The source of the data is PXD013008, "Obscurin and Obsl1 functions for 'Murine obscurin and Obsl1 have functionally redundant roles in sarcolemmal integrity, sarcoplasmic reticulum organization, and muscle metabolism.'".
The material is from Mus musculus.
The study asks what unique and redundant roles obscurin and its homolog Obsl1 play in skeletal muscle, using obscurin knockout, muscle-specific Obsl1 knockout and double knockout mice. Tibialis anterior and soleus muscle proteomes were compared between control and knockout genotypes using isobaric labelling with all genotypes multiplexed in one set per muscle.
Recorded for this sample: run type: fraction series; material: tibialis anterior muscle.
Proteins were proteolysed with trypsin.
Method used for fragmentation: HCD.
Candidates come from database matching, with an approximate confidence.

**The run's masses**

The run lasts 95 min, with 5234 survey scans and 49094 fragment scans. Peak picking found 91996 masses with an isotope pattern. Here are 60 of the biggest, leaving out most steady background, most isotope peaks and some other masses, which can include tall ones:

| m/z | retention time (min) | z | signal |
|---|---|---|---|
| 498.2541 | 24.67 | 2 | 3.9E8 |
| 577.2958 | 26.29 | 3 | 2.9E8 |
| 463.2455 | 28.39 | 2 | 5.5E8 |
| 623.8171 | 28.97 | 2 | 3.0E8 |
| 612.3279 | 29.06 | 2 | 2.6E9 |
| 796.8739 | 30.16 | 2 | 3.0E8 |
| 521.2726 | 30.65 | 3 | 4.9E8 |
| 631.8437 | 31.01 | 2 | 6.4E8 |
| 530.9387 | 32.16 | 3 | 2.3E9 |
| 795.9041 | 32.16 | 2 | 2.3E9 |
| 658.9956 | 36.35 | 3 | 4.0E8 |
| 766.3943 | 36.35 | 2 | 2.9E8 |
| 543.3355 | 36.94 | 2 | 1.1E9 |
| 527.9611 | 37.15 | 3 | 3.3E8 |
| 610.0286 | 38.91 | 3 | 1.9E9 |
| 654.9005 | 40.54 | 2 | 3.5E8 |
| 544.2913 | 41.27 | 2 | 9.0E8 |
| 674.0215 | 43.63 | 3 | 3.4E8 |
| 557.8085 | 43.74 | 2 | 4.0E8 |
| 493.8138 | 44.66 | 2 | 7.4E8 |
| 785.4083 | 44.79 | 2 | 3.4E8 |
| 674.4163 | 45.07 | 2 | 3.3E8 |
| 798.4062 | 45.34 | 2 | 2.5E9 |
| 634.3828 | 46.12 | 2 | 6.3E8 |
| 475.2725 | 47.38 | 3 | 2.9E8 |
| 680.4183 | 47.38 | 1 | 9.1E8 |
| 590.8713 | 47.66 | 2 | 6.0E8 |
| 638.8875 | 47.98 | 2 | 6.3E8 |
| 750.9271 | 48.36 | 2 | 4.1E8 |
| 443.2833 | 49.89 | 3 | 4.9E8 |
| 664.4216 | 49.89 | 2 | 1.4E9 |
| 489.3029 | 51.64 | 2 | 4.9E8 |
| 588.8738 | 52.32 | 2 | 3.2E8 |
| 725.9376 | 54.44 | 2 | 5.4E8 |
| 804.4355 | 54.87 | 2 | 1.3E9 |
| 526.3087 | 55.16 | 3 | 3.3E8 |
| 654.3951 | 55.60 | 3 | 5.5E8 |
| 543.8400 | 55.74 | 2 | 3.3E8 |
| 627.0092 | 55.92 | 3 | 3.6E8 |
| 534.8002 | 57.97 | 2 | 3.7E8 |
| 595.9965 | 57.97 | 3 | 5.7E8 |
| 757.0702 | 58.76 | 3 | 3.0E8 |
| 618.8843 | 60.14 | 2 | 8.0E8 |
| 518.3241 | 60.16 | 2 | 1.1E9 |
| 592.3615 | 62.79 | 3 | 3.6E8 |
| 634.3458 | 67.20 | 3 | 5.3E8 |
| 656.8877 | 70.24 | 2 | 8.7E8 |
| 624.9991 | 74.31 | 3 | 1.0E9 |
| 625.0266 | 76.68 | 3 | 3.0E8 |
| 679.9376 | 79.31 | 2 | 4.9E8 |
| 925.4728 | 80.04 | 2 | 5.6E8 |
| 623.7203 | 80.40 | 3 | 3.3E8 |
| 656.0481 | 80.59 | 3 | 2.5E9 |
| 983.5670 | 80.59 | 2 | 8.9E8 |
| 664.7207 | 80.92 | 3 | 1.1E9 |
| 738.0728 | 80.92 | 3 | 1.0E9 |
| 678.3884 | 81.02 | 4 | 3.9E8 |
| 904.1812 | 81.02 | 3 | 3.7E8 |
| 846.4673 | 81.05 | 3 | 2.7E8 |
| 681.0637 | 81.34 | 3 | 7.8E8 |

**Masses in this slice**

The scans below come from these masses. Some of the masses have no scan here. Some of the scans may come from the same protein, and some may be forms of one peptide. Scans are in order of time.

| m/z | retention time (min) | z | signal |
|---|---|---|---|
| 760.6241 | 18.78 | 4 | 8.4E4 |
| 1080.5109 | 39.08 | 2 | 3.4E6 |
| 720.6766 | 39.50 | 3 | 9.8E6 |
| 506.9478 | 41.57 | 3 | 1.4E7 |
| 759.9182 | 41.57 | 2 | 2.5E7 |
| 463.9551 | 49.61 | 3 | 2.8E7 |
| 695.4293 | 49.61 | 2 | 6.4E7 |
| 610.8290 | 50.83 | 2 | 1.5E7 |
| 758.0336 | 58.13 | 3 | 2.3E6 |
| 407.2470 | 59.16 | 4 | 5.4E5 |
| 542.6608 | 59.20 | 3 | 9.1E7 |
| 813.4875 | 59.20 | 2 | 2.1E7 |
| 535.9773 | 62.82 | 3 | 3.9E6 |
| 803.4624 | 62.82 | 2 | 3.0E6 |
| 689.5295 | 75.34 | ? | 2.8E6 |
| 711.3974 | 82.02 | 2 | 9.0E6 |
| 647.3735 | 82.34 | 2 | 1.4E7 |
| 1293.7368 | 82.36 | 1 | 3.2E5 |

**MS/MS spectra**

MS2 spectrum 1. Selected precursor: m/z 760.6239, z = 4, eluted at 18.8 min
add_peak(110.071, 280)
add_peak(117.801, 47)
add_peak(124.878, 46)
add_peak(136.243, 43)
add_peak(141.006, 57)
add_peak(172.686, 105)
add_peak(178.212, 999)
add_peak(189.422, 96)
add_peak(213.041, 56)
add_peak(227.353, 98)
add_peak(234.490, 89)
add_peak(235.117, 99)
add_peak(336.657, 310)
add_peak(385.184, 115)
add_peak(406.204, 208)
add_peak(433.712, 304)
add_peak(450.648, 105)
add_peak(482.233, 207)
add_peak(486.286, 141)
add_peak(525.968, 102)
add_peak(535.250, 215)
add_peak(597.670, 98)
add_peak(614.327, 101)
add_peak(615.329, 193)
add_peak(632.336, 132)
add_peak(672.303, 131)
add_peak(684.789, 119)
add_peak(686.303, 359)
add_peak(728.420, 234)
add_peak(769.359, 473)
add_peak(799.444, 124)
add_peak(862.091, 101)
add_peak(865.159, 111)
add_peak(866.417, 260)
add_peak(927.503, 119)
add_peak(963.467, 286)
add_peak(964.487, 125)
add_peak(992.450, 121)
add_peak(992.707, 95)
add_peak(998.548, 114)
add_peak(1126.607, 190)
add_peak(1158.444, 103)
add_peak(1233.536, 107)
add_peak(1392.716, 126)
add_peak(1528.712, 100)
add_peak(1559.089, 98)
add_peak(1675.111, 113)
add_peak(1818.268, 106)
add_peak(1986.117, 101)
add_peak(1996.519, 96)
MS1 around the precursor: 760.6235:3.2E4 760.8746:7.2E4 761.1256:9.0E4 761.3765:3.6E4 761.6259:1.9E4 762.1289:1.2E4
Assignment: [+229.1629]-QQELAQAQHQPPTSTSDPPPHEGSSR, 99%
Protein: DDB1 and CUL4 associated factor 6 (Dcaf6, A0A0A6YW54)
Peaks accounted for: 406.20 y4+ | 535.25 y5+ | 672.30 y6+ | 336.66 y6++ | 769.36 y7+ | 385.18 y7++ | 866.42 y8+ | 433.71 y8++ | 963.47 y9+ | 482.23 y9++ | 486.29 b2+ | 615.33 b3+ | 728.42 b4+ | 799.44 b5+ | 927.50 b6+ | 998.55 b7+ | 1126.61 b8+ | 632.34 b9++ | 235.12 internal PH | 110.07 Imm-H

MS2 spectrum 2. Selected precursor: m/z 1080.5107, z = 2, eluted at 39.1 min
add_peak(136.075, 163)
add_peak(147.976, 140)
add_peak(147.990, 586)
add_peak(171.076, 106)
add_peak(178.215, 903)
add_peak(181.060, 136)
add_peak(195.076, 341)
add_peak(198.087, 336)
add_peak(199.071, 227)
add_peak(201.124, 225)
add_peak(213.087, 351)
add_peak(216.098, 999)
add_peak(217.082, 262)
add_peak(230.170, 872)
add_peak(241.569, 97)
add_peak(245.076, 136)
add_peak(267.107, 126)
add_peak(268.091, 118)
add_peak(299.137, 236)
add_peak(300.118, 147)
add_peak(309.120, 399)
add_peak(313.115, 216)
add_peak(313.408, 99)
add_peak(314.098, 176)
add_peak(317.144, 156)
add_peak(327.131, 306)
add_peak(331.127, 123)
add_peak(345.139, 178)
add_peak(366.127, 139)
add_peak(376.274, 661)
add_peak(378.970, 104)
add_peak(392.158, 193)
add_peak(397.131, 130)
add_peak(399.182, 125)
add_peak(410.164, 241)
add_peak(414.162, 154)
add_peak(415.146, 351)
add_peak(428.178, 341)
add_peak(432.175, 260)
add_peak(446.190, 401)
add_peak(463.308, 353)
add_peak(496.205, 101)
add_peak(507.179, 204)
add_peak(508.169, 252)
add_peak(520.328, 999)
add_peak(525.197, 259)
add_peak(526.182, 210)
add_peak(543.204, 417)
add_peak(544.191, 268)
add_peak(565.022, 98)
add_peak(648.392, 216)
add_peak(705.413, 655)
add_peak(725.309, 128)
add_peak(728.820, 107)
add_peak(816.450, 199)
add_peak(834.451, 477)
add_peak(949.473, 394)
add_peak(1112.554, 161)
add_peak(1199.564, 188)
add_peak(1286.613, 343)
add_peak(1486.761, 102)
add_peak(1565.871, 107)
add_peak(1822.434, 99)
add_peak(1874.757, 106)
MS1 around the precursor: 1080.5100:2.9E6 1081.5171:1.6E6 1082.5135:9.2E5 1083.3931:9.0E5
Assignment: [+42.0106]-STNTDLSLSSYDEGQGSK[+229.1629], 99%
Protein: HIG1 domain family member 1A, mitochondrial (Higd1a, Q9JLR9)
Peaks accounted for: 376.27 y1+ | 463.31 y2+ | 520.33 y3+ | 648.39 y4+ | 705.41 y5+ | 834.45 y6+ | 949.47 y7+ | 1112.55 y8+ | 1199.56 y9+ | 1286.61 y10+ | 345.14 b3+ | 446.19 b4+ | 816.45 y6-H2O+ | 213.09 b2-H2O+ | 327.13 b3-H2O+ | 428.18 b4-H2O+ | 543.20 b5-H2O+ | 544.19 b5-NH3+ | 317.14 a3+ | 198.09 internal TN-H2O | 199.07 internal TD-H2O | 201.12 internal LS | 216.10 internal TN | 217.08 internal TD | 245.08 internal DE | 313.12 internal NTD-H2O | 331.13 internal NTD | 366.13 internal SYD | 432.18 internal TNTD | 136.08 Imm-Y | 230.17 tag ion

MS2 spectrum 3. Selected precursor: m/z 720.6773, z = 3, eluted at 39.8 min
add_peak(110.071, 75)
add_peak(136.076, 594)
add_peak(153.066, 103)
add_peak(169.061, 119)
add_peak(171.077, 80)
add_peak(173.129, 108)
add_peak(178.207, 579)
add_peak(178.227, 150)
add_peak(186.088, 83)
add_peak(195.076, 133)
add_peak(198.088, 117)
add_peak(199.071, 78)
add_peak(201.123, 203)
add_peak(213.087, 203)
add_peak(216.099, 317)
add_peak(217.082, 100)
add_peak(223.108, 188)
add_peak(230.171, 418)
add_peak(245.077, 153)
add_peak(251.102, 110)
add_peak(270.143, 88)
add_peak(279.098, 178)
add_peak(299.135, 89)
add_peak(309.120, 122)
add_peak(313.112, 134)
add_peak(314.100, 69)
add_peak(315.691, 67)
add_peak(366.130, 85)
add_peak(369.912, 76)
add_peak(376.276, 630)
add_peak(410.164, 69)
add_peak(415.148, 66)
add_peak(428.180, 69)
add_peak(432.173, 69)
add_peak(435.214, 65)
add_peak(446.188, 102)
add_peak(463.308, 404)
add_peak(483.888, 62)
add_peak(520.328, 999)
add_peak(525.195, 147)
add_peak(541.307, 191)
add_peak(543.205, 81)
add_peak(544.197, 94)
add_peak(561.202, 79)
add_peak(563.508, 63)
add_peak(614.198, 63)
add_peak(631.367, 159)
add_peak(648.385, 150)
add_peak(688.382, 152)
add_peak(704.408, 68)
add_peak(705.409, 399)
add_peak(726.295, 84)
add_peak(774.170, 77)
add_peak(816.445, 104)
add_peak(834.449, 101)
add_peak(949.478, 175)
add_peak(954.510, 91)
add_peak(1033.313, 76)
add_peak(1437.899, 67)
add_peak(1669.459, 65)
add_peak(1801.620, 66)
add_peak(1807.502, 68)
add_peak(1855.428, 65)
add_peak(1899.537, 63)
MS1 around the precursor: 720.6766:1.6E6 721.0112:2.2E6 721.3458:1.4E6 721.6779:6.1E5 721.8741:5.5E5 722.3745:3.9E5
The same neutral mass as scan 2, in a different charge state. Shared peaks include scan 2's b4+, y1+, y2+, y3+, y4+, y5+, y6+ and y7+.
Assignment: [+42.0106]-STNTDLSLSSYDEGQGSK[+229.1629], 90%
Protein: HIG1 domain family member 1A, mitochondrial (Higd1a, Q9JLR9)
Peaks accounted for: 376.28 y1+ | 463.31 y2+ | 520.33 y3+ | 648.39 y4+ | 705.41 y5+ | 834.45 y6+ | 949.48 y7+ | 446.19 b4+ | 315.69 y4-H2O++ | 688.38 y5-NH3+ | 816.45 y6-H2O+ | 213.09 b2-H2O+ | 428.18 b4-H2O+ | 543.21 b5-H2O+ | 173.13 internal LS-CO | 186.09 internal GQ | 198.09 internal TN-H2O | 199.07 internal TD-H2O | 201.12 internal LS | 216.10 internal TN | 217.08 internal TD | 223.11 internal SY-CO | 245.08 internal DE | 251.10 internal SY | 279.10 internal YD | 366.13 internal SYD | 432.17 internal TNTD | 136.08 Imm-Y | 230.17 tag ion

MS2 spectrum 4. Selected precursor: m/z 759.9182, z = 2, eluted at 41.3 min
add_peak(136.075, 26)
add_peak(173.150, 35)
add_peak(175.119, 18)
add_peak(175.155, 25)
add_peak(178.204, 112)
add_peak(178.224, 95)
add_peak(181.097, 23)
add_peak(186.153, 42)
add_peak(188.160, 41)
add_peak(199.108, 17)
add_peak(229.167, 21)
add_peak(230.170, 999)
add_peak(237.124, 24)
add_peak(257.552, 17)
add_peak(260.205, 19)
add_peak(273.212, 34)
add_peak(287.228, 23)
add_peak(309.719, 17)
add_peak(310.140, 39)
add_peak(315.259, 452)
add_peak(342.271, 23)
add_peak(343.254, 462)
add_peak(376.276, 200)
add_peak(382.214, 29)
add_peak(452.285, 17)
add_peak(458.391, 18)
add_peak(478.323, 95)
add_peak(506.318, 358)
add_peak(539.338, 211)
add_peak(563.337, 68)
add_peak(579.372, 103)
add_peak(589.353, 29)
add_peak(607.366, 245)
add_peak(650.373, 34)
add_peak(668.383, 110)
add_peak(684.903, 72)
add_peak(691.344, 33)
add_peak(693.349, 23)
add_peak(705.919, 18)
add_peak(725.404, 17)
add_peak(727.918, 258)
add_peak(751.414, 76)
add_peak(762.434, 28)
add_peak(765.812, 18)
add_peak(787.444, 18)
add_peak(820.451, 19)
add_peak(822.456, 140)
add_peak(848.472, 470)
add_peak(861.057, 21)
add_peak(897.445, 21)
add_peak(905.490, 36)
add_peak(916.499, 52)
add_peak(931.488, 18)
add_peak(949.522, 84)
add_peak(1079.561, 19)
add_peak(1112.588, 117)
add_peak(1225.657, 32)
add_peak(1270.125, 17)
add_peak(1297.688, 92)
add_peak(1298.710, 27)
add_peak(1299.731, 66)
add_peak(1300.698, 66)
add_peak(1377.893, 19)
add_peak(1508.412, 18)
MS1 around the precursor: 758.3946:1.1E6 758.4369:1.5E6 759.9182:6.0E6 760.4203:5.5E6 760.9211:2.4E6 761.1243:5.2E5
Assignment: [+229.1629]-IYTPM[+15.9949]EYK[+229.1629], 99%
Protein: Isocitrate dehydrogenase [NAD] subunit, mitochondrial (Idh3b, Q91VA7)
Peaks accounted for: 376.28 y1+ | 539.34 y2+ | 668.38 y3+ | 343.25 b1+ | 506.32 b2+ | 607.37 b3+ | 650.37 y3-H2O+ | 751.41 y4-CH4SO+ | 848.47 y5-CH4SO+ | 949.52 y6-CH4SO+ | 1112.59 y7-CH4SO+ | 589.35 b3-H2O+ | 916.50 b6-CH4SO+ | 1079.56 b7-CH4SO+ | 315.26 a1+ | 478.32 a2+ | 579.37 a3+ | 727.92 precursor-CH4SO++ | 181.10 internal TP-H2O | 199.11 internal TP | 136.08 Imm-Y | 230.17 tag ion

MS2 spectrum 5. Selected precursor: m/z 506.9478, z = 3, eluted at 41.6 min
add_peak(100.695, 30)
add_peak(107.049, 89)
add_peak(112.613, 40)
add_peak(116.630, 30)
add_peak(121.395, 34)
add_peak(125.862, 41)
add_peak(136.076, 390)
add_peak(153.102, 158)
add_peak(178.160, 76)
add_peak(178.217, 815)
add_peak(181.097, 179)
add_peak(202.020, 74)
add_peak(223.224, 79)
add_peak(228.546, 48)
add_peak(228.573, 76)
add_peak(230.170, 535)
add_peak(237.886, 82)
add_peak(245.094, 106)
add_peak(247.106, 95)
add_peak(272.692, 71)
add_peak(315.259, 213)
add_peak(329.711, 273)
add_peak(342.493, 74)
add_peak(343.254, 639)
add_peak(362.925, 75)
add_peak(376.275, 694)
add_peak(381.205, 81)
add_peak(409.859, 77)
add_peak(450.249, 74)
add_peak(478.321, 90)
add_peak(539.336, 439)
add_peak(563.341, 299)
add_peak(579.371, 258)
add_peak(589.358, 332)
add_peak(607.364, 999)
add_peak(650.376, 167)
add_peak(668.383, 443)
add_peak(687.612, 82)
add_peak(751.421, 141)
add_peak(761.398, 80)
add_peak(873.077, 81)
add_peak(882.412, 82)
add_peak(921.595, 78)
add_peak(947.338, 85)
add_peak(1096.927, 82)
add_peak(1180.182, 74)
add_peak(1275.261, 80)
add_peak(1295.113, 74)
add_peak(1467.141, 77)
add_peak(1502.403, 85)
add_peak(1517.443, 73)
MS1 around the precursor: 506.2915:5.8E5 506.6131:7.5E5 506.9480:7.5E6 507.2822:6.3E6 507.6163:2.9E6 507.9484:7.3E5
Same neutral mass as scan 4, in a different charge state and at about the same time. The peaks in common include scan 4's b1+, b3+, y1+, y2+ and y3+.
Assignment: [+229.1629]-IYTPM[+15.9949]EYK[+229.1629], 99%
Protein: Isocitrate dehydrogenase [NAD] subunit, mitochondrial (Idh3b, Q91VA7)
Peaks accounted for: 376.28 y1+ | 539.34 y2+ | 668.38 y3+ | 343.25 b1+ | 607.36 b3+ | 650.38 y3-H2O+ | 751.42 y4-CH4SO+ | 589.36 b3-H2O+ | 315.26 a1+ | 478.32 a2+ | 579.37 a3+ | 245.09 internal PM[+15.9949] | 136.08 Imm-Y | 230.17 tag ion

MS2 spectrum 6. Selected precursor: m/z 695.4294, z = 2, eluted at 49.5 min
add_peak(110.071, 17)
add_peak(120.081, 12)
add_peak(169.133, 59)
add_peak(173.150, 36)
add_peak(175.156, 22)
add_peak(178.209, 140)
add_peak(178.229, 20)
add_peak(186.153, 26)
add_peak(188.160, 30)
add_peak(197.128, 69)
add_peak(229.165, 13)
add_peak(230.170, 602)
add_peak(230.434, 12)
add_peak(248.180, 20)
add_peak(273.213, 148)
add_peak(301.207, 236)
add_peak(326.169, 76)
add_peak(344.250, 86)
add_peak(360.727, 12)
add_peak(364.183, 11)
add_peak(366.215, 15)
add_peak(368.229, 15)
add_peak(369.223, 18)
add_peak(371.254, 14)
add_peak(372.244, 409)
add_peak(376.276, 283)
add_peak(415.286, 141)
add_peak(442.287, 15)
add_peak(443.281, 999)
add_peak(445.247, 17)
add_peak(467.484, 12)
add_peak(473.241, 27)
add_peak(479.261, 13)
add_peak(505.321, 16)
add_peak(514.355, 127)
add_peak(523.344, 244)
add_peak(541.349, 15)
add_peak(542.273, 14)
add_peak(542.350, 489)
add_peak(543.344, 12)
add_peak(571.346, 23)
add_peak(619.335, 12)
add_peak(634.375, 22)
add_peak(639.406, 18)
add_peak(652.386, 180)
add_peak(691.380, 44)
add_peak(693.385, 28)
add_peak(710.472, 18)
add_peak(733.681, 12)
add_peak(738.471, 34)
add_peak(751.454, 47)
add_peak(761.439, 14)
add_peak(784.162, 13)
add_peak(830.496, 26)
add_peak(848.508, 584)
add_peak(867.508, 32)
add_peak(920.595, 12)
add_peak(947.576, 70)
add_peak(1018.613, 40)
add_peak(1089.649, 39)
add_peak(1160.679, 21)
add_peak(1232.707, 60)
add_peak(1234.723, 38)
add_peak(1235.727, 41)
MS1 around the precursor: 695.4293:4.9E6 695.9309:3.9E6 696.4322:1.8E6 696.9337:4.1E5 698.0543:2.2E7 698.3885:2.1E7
Assignment: [+229.1629]-AAAVPVEFK[+229.1629], 99%
Protein: Isocitrate dehydrogenase [NAD] subunit, mitochondrial (Idh3b, Q91VA7)
Peaks accounted for: 376.28 y1+ | 523.34 y2+ | 652.39 y3+ | 751.45 y4+ | 848.51 y5+ | 947.58 y6+ | 1018.61 y7+ | 1089.65 y8+ | 301.21 b1+ | 372.24 b2+ | 443.28 b3+ | 542.35 b4+ | 639.41 b5+ | 738.47 b6+ | 867.51 b7+ | 634.38 y3-H2O+ | 830.50 y5-H2O+ | 273.21 a1+ | 344.25 a2+ | 415.29 a3+ | 514.36 a4+ | 710.47 a6+ | 169.13 internal VP-CO | 197.13 internal VP | 326.17 internal PVE | 473.24 internal PVEF | 120.08 Imm-F | 230.17 tag ion

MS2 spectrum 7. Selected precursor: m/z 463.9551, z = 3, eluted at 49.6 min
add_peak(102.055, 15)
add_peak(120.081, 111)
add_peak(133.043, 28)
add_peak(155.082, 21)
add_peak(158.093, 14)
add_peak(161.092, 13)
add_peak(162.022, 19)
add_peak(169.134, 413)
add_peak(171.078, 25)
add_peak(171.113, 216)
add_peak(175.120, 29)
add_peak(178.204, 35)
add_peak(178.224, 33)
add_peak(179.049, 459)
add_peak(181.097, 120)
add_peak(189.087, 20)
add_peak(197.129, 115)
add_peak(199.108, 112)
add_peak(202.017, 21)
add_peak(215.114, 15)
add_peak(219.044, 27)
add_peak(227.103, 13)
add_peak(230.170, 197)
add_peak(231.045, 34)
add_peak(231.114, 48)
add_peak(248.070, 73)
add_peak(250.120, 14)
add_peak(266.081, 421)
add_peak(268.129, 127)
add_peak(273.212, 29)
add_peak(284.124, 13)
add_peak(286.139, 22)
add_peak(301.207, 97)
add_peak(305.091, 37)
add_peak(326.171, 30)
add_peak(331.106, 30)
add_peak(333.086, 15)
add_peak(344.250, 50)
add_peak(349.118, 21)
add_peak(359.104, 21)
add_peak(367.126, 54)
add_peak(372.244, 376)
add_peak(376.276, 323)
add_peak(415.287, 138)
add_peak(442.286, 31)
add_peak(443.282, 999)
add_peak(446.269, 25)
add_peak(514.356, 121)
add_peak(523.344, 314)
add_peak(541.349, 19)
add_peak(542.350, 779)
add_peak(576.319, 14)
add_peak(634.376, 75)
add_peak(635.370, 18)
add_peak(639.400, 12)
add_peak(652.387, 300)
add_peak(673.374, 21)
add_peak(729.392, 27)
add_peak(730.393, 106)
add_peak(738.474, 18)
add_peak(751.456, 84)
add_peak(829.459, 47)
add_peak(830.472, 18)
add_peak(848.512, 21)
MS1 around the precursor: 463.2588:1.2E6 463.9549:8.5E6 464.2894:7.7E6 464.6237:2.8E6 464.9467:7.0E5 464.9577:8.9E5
The same neutral mass as scan 6, in a different charge state and at about the same time. Recurring here: scan 6's b4+, b5+, b6+, y1+, y2+, y3+, y4+ and y5+.
Assignment: [+229.1629]-AAAVPVEFK[+229.1629], 99%
Protein: Isocitrate dehydrogenase [NAD] subunit, mitochondrial (Idh3b, Q91VA7)
Peaks accounted for: 376.28 y1+ | 523.34 y2+ | 652.39 y3+ | 751.46 y4+ | 848.51 y5+ | 301.21 b1+ | 372.24 b2+ | 443.28 b3+ | 542.35 b4+ | 639.40 b5+ | 738.47 b6+ | 634.38 y3-H2O+ | 273.21 a1+ | 344.25 a2+ | 415.29 a3+ | 514.36 a4+ | 169.13 internal VP-CO | 171.11 internal AV | 197.13 internal VP | 326.17 internal PVE | 102.06 Imm-E | 120.08 Imm-F | 230.17 tag ion

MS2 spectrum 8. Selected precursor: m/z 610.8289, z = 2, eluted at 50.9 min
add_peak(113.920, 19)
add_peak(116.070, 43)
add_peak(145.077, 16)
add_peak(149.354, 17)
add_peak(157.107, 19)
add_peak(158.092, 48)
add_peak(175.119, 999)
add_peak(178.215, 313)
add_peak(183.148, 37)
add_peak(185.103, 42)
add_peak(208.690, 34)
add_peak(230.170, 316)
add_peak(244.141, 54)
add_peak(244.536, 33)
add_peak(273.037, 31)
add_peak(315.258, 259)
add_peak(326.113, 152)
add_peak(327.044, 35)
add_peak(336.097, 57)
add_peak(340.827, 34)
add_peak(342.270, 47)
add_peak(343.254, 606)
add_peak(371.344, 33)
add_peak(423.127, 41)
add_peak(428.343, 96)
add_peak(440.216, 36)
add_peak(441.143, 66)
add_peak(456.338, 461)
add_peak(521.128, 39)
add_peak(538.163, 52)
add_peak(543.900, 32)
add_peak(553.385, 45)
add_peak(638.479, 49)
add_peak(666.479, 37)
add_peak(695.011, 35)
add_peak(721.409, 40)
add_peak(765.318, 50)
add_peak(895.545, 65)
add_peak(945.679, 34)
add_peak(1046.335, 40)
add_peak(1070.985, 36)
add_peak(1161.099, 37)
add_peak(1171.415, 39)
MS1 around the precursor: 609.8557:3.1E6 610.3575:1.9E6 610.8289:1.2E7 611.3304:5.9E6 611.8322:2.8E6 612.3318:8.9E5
Assignment: [+229.1629]-LLPLNDC[+47.9847]R, 90%
Protein: Cofilin-2 (Cfl2, P45591)
Peaks accounted for: 175.12 y1+ | 326.11 y2+ | 441.14 y3+ | 765.32 y6+ | 343.25 b1+ | 456.34 b2+ | 666.48 b4+ | 895.55 b6+ | 157.11 y1-H2O+ | 158.09 y1-NH3+ | 423.13 y3-H2O+ | 315.26 a1+ | 428.34 a2+ | 638.48 a4+ | 440.22 internal PLND | 230.17 tag ion

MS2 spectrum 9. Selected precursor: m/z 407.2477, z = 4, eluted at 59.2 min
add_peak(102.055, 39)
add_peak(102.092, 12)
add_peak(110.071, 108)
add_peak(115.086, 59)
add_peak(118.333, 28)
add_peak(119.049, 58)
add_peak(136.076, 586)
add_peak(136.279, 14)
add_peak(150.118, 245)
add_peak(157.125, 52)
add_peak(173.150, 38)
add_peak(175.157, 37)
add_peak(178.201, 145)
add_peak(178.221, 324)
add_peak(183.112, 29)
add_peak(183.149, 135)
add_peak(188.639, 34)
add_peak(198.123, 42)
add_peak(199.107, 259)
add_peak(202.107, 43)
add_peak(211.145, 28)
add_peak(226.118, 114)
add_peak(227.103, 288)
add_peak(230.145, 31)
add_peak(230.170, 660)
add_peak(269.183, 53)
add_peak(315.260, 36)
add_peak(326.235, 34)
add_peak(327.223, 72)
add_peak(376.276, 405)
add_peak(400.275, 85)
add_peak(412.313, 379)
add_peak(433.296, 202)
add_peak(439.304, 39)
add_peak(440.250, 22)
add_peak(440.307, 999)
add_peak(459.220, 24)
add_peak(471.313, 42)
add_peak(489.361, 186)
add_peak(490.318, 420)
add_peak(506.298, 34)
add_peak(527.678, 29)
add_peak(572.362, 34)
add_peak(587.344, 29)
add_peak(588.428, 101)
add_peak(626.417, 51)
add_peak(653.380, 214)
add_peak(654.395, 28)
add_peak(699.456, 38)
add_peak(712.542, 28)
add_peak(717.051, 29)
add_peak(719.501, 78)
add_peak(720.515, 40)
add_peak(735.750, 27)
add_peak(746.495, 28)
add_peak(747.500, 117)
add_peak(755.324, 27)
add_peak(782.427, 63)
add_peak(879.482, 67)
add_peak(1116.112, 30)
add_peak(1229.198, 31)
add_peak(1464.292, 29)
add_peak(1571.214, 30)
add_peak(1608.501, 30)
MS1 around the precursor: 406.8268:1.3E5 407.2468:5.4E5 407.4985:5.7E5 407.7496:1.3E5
Assignment: [+229.1629]-PLPPLPEYGGK[+229.1629], 99%
Protein: ATP synthase peripheral stalk subunit b, mitochondrial (Atp5pb, Q9CQQ7)
Peaks accounted for: 376.28 y1+ | 188.64 y1++ | 433.30 y2+ | 490.32 y3+ | 653.38 y4+ | 782.43 y5+ | 879.48 y6+ | 440.25 y6++ | 327.22 b1+ | 440.31 b2+ | 747.50 b5+ | 412.31 a2+ | 719.50 a5+ | 183.15 internal LP-CO | 199.11 internal PE-CO | 211.15 internal LP | 227.10 internal PE | 102.06 Imm-E | 136.08 Imm-Y | 230.17 tag ion

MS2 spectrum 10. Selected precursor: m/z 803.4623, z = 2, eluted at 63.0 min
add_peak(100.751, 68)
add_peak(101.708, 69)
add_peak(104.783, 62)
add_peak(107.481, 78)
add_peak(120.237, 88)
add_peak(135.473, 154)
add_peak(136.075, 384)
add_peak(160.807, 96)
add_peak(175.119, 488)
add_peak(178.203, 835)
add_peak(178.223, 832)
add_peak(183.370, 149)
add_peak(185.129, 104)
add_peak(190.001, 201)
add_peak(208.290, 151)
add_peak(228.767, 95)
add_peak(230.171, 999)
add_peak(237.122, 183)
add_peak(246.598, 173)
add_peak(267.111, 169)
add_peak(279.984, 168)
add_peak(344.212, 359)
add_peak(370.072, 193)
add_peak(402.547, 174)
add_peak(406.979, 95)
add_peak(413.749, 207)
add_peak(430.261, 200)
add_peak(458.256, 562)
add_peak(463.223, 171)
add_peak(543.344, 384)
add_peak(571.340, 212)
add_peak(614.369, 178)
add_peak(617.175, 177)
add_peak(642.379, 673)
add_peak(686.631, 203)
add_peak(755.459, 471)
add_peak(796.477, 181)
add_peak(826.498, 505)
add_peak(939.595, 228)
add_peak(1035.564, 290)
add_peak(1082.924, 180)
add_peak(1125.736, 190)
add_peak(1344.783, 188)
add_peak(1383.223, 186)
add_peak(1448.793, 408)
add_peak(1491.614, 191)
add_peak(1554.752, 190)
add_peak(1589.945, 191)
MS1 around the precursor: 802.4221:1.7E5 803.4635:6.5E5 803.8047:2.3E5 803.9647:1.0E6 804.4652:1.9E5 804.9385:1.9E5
Assignment: [+229.1629]-NNIALALEVTYR, 99%
Protein: ATP synthase peripheral stalk subunit b, mitochondrial (Atp5pb, Q9CQQ7)
Peaks accounted for: 175.12 y1+ | 344.21 b1+ | 458.26 b2+ | 571.34 b3+ | 642.38 b4+ | 755.46 b5+ | 826.50 b6+ | 430.26 a2+ | 543.34 a3+ | 136.08 Imm-Y | 230.17 tag ion

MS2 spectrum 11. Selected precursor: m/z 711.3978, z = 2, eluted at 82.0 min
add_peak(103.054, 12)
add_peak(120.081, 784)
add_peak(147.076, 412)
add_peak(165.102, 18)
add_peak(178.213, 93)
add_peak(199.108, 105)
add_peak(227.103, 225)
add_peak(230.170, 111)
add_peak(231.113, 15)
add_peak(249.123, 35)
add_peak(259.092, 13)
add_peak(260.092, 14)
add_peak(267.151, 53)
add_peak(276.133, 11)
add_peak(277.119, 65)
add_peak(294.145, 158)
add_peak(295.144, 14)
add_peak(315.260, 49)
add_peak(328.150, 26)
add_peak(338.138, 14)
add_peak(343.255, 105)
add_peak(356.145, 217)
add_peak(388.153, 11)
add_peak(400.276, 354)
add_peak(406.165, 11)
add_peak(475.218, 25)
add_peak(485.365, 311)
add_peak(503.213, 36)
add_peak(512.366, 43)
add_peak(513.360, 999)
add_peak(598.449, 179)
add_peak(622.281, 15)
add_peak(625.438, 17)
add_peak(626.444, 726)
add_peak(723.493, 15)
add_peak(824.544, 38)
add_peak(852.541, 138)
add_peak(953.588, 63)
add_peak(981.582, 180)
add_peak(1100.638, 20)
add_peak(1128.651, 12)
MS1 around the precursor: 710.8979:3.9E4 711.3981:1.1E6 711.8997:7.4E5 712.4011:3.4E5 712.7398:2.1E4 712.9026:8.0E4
Assignment: [+229.1629]-LGLIPEEFFQ, 99%
Protein: ATP synthase peripheral stalk subunit b, mitochondrial (Atp5pb, Q9CQQ7)
Peaks accounted for: 147.08 y1+ | 294.15 y2+ | 343.26 b1+ | 400.28 b2+ | 513.36 b3+ | 626.44 b4+ | 723.49 b5+ | 852.54 b6+ | 981.58 b7+ | 1128.65 b8+ | 276.13 y2-H2O+ | 277.12 y2-NH3+ | 315.26 a1+ | 485.37 a3+ | 598.45 a4+ | 824.54 a6+ | 953.59 a7+ | 199.11 internal PE-CO | 227.10 internal PE | 259.09 internal EE | 267.15 internal FF-CO | 295.14 internal FF | 356.15 internal PEE | 503.21 internal PEEF | 120.08 Imm-F | 230.17 tag ion

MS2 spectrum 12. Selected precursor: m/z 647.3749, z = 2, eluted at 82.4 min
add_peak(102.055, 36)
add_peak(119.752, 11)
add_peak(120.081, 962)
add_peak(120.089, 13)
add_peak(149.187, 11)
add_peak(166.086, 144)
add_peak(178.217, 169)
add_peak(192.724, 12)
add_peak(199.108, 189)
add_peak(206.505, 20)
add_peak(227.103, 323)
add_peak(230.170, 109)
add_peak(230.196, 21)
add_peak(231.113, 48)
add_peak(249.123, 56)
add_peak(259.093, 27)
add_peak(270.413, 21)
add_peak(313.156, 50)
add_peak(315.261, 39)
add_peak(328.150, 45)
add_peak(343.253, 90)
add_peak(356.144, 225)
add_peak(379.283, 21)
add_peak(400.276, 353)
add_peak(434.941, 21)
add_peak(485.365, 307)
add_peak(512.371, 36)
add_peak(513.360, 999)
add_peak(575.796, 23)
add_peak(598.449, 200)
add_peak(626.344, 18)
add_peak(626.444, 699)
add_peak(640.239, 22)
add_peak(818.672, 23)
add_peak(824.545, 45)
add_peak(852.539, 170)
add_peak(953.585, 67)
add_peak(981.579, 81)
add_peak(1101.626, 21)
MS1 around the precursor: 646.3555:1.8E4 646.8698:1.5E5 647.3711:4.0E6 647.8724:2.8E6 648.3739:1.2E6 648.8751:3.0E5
Compared with scan 11, this peptide measures about 128.05 Da lighter. Recurring here: that scan's b1+, b2+, b3+, b4+, b6+ and b7+.
Assignment: [+229.1629]-LGLIPEEFF, 90%
Protein: ATP synthase peripheral stalk subunit b, mitochondrial (Atp5pb, Q9CQQ7)
Peaks accounted for: 166.09 y1+ | 313.16 y2+ | 343.25 b1+ | 400.28 b2+ | 513.36 b3+ | 626.44 b4+ | 852.54 b6+ | 981.58 b7+ | 315.26 a1+ | 485.37 a3+ | 598.45 a4+ | 824.55 a6+ | 953.59 a7+ | 199.11 internal PE-CO | 227.10 internal PE | 259.09 internal EE | 356.14 internal PEE | 102.06 Imm-E | 120.08 Imm-F | 230.17 tag ion

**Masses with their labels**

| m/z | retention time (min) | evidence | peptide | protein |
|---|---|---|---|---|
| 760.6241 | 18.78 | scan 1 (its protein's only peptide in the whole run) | [+229.1629]-QQELAQAQHQPPTSTSDPPPHEGSSR | Dcaf6 (rests on one peptide) |
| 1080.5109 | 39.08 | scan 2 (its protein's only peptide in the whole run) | [+42.0106]-STNTDLSLSSYDEGQGSK[+229.1629] | Higd1a (rests on one peptide) |
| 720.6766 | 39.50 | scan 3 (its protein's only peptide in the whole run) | [+42.0106]-STNTDLSLSSYDEGQGSK[+229.1629] | Higd1a (rests on one peptide) |
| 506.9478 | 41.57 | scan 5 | [+229.1629]-IYTPM[+15.9949]EYK[+229.1629] | Idh3b |
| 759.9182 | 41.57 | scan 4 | [+229.1629]-IYTPM[+15.9949]EYK[+229.1629] | Idh3b |
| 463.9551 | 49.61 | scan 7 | [+229.1629]-AAAVPVEFK[+229.1629] | Idh3b |
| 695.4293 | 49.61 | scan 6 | [+229.1629]-AAAVPVEFK[+229.1629] | Idh3b |
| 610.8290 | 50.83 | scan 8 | [+229.1629]-LLPLNDC[+47.9847]R | Cfl2 |
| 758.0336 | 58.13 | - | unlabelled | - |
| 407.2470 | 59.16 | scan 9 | [+229.1629]-PLPPLPEYGGK[+229.1629] | Atp5pb |
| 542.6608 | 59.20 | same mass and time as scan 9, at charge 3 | [+229.1629]-PLPPLPEYGGK[+229.1629] | Atp5pb |
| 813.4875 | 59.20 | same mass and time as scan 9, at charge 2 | [+229.1629]-PLPPLPEYGGK[+229.1629] | Atp5pb |
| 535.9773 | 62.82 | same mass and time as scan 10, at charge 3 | [+229.1629]-NNIALALEVTYR | Atp5pb |
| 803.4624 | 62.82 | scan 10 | [+229.1629]-NNIALALEVTYR | Atp5pb |
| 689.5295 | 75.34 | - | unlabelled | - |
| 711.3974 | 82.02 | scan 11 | [+229.1629]-LGLIPEEFFQ | Atp5pb |
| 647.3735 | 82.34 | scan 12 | [+229.1629]-LGLIPEEFF | Atp5pb |
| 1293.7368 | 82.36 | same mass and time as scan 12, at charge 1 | [+229.1629]-LGLIPEEFF | Atp5pb |

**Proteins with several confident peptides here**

- Scans 4, 5, 6 and 7: 2 peptides of Isocitrate dehydrogenase [NAD] subunit, mitochondrial (Idh3b, Q91VA7). These scans cover residues 72-80 and 114-121 of its 384 residues.
- Scans 9, 10, 11 and 12: 4 peptides of ATP synthase peripheral stalk subunit b, mitochondrial (Atp5pb, Q9CQQ7). These scans cover residues 43-53, 56-65 and 172-183 of its 256 residues.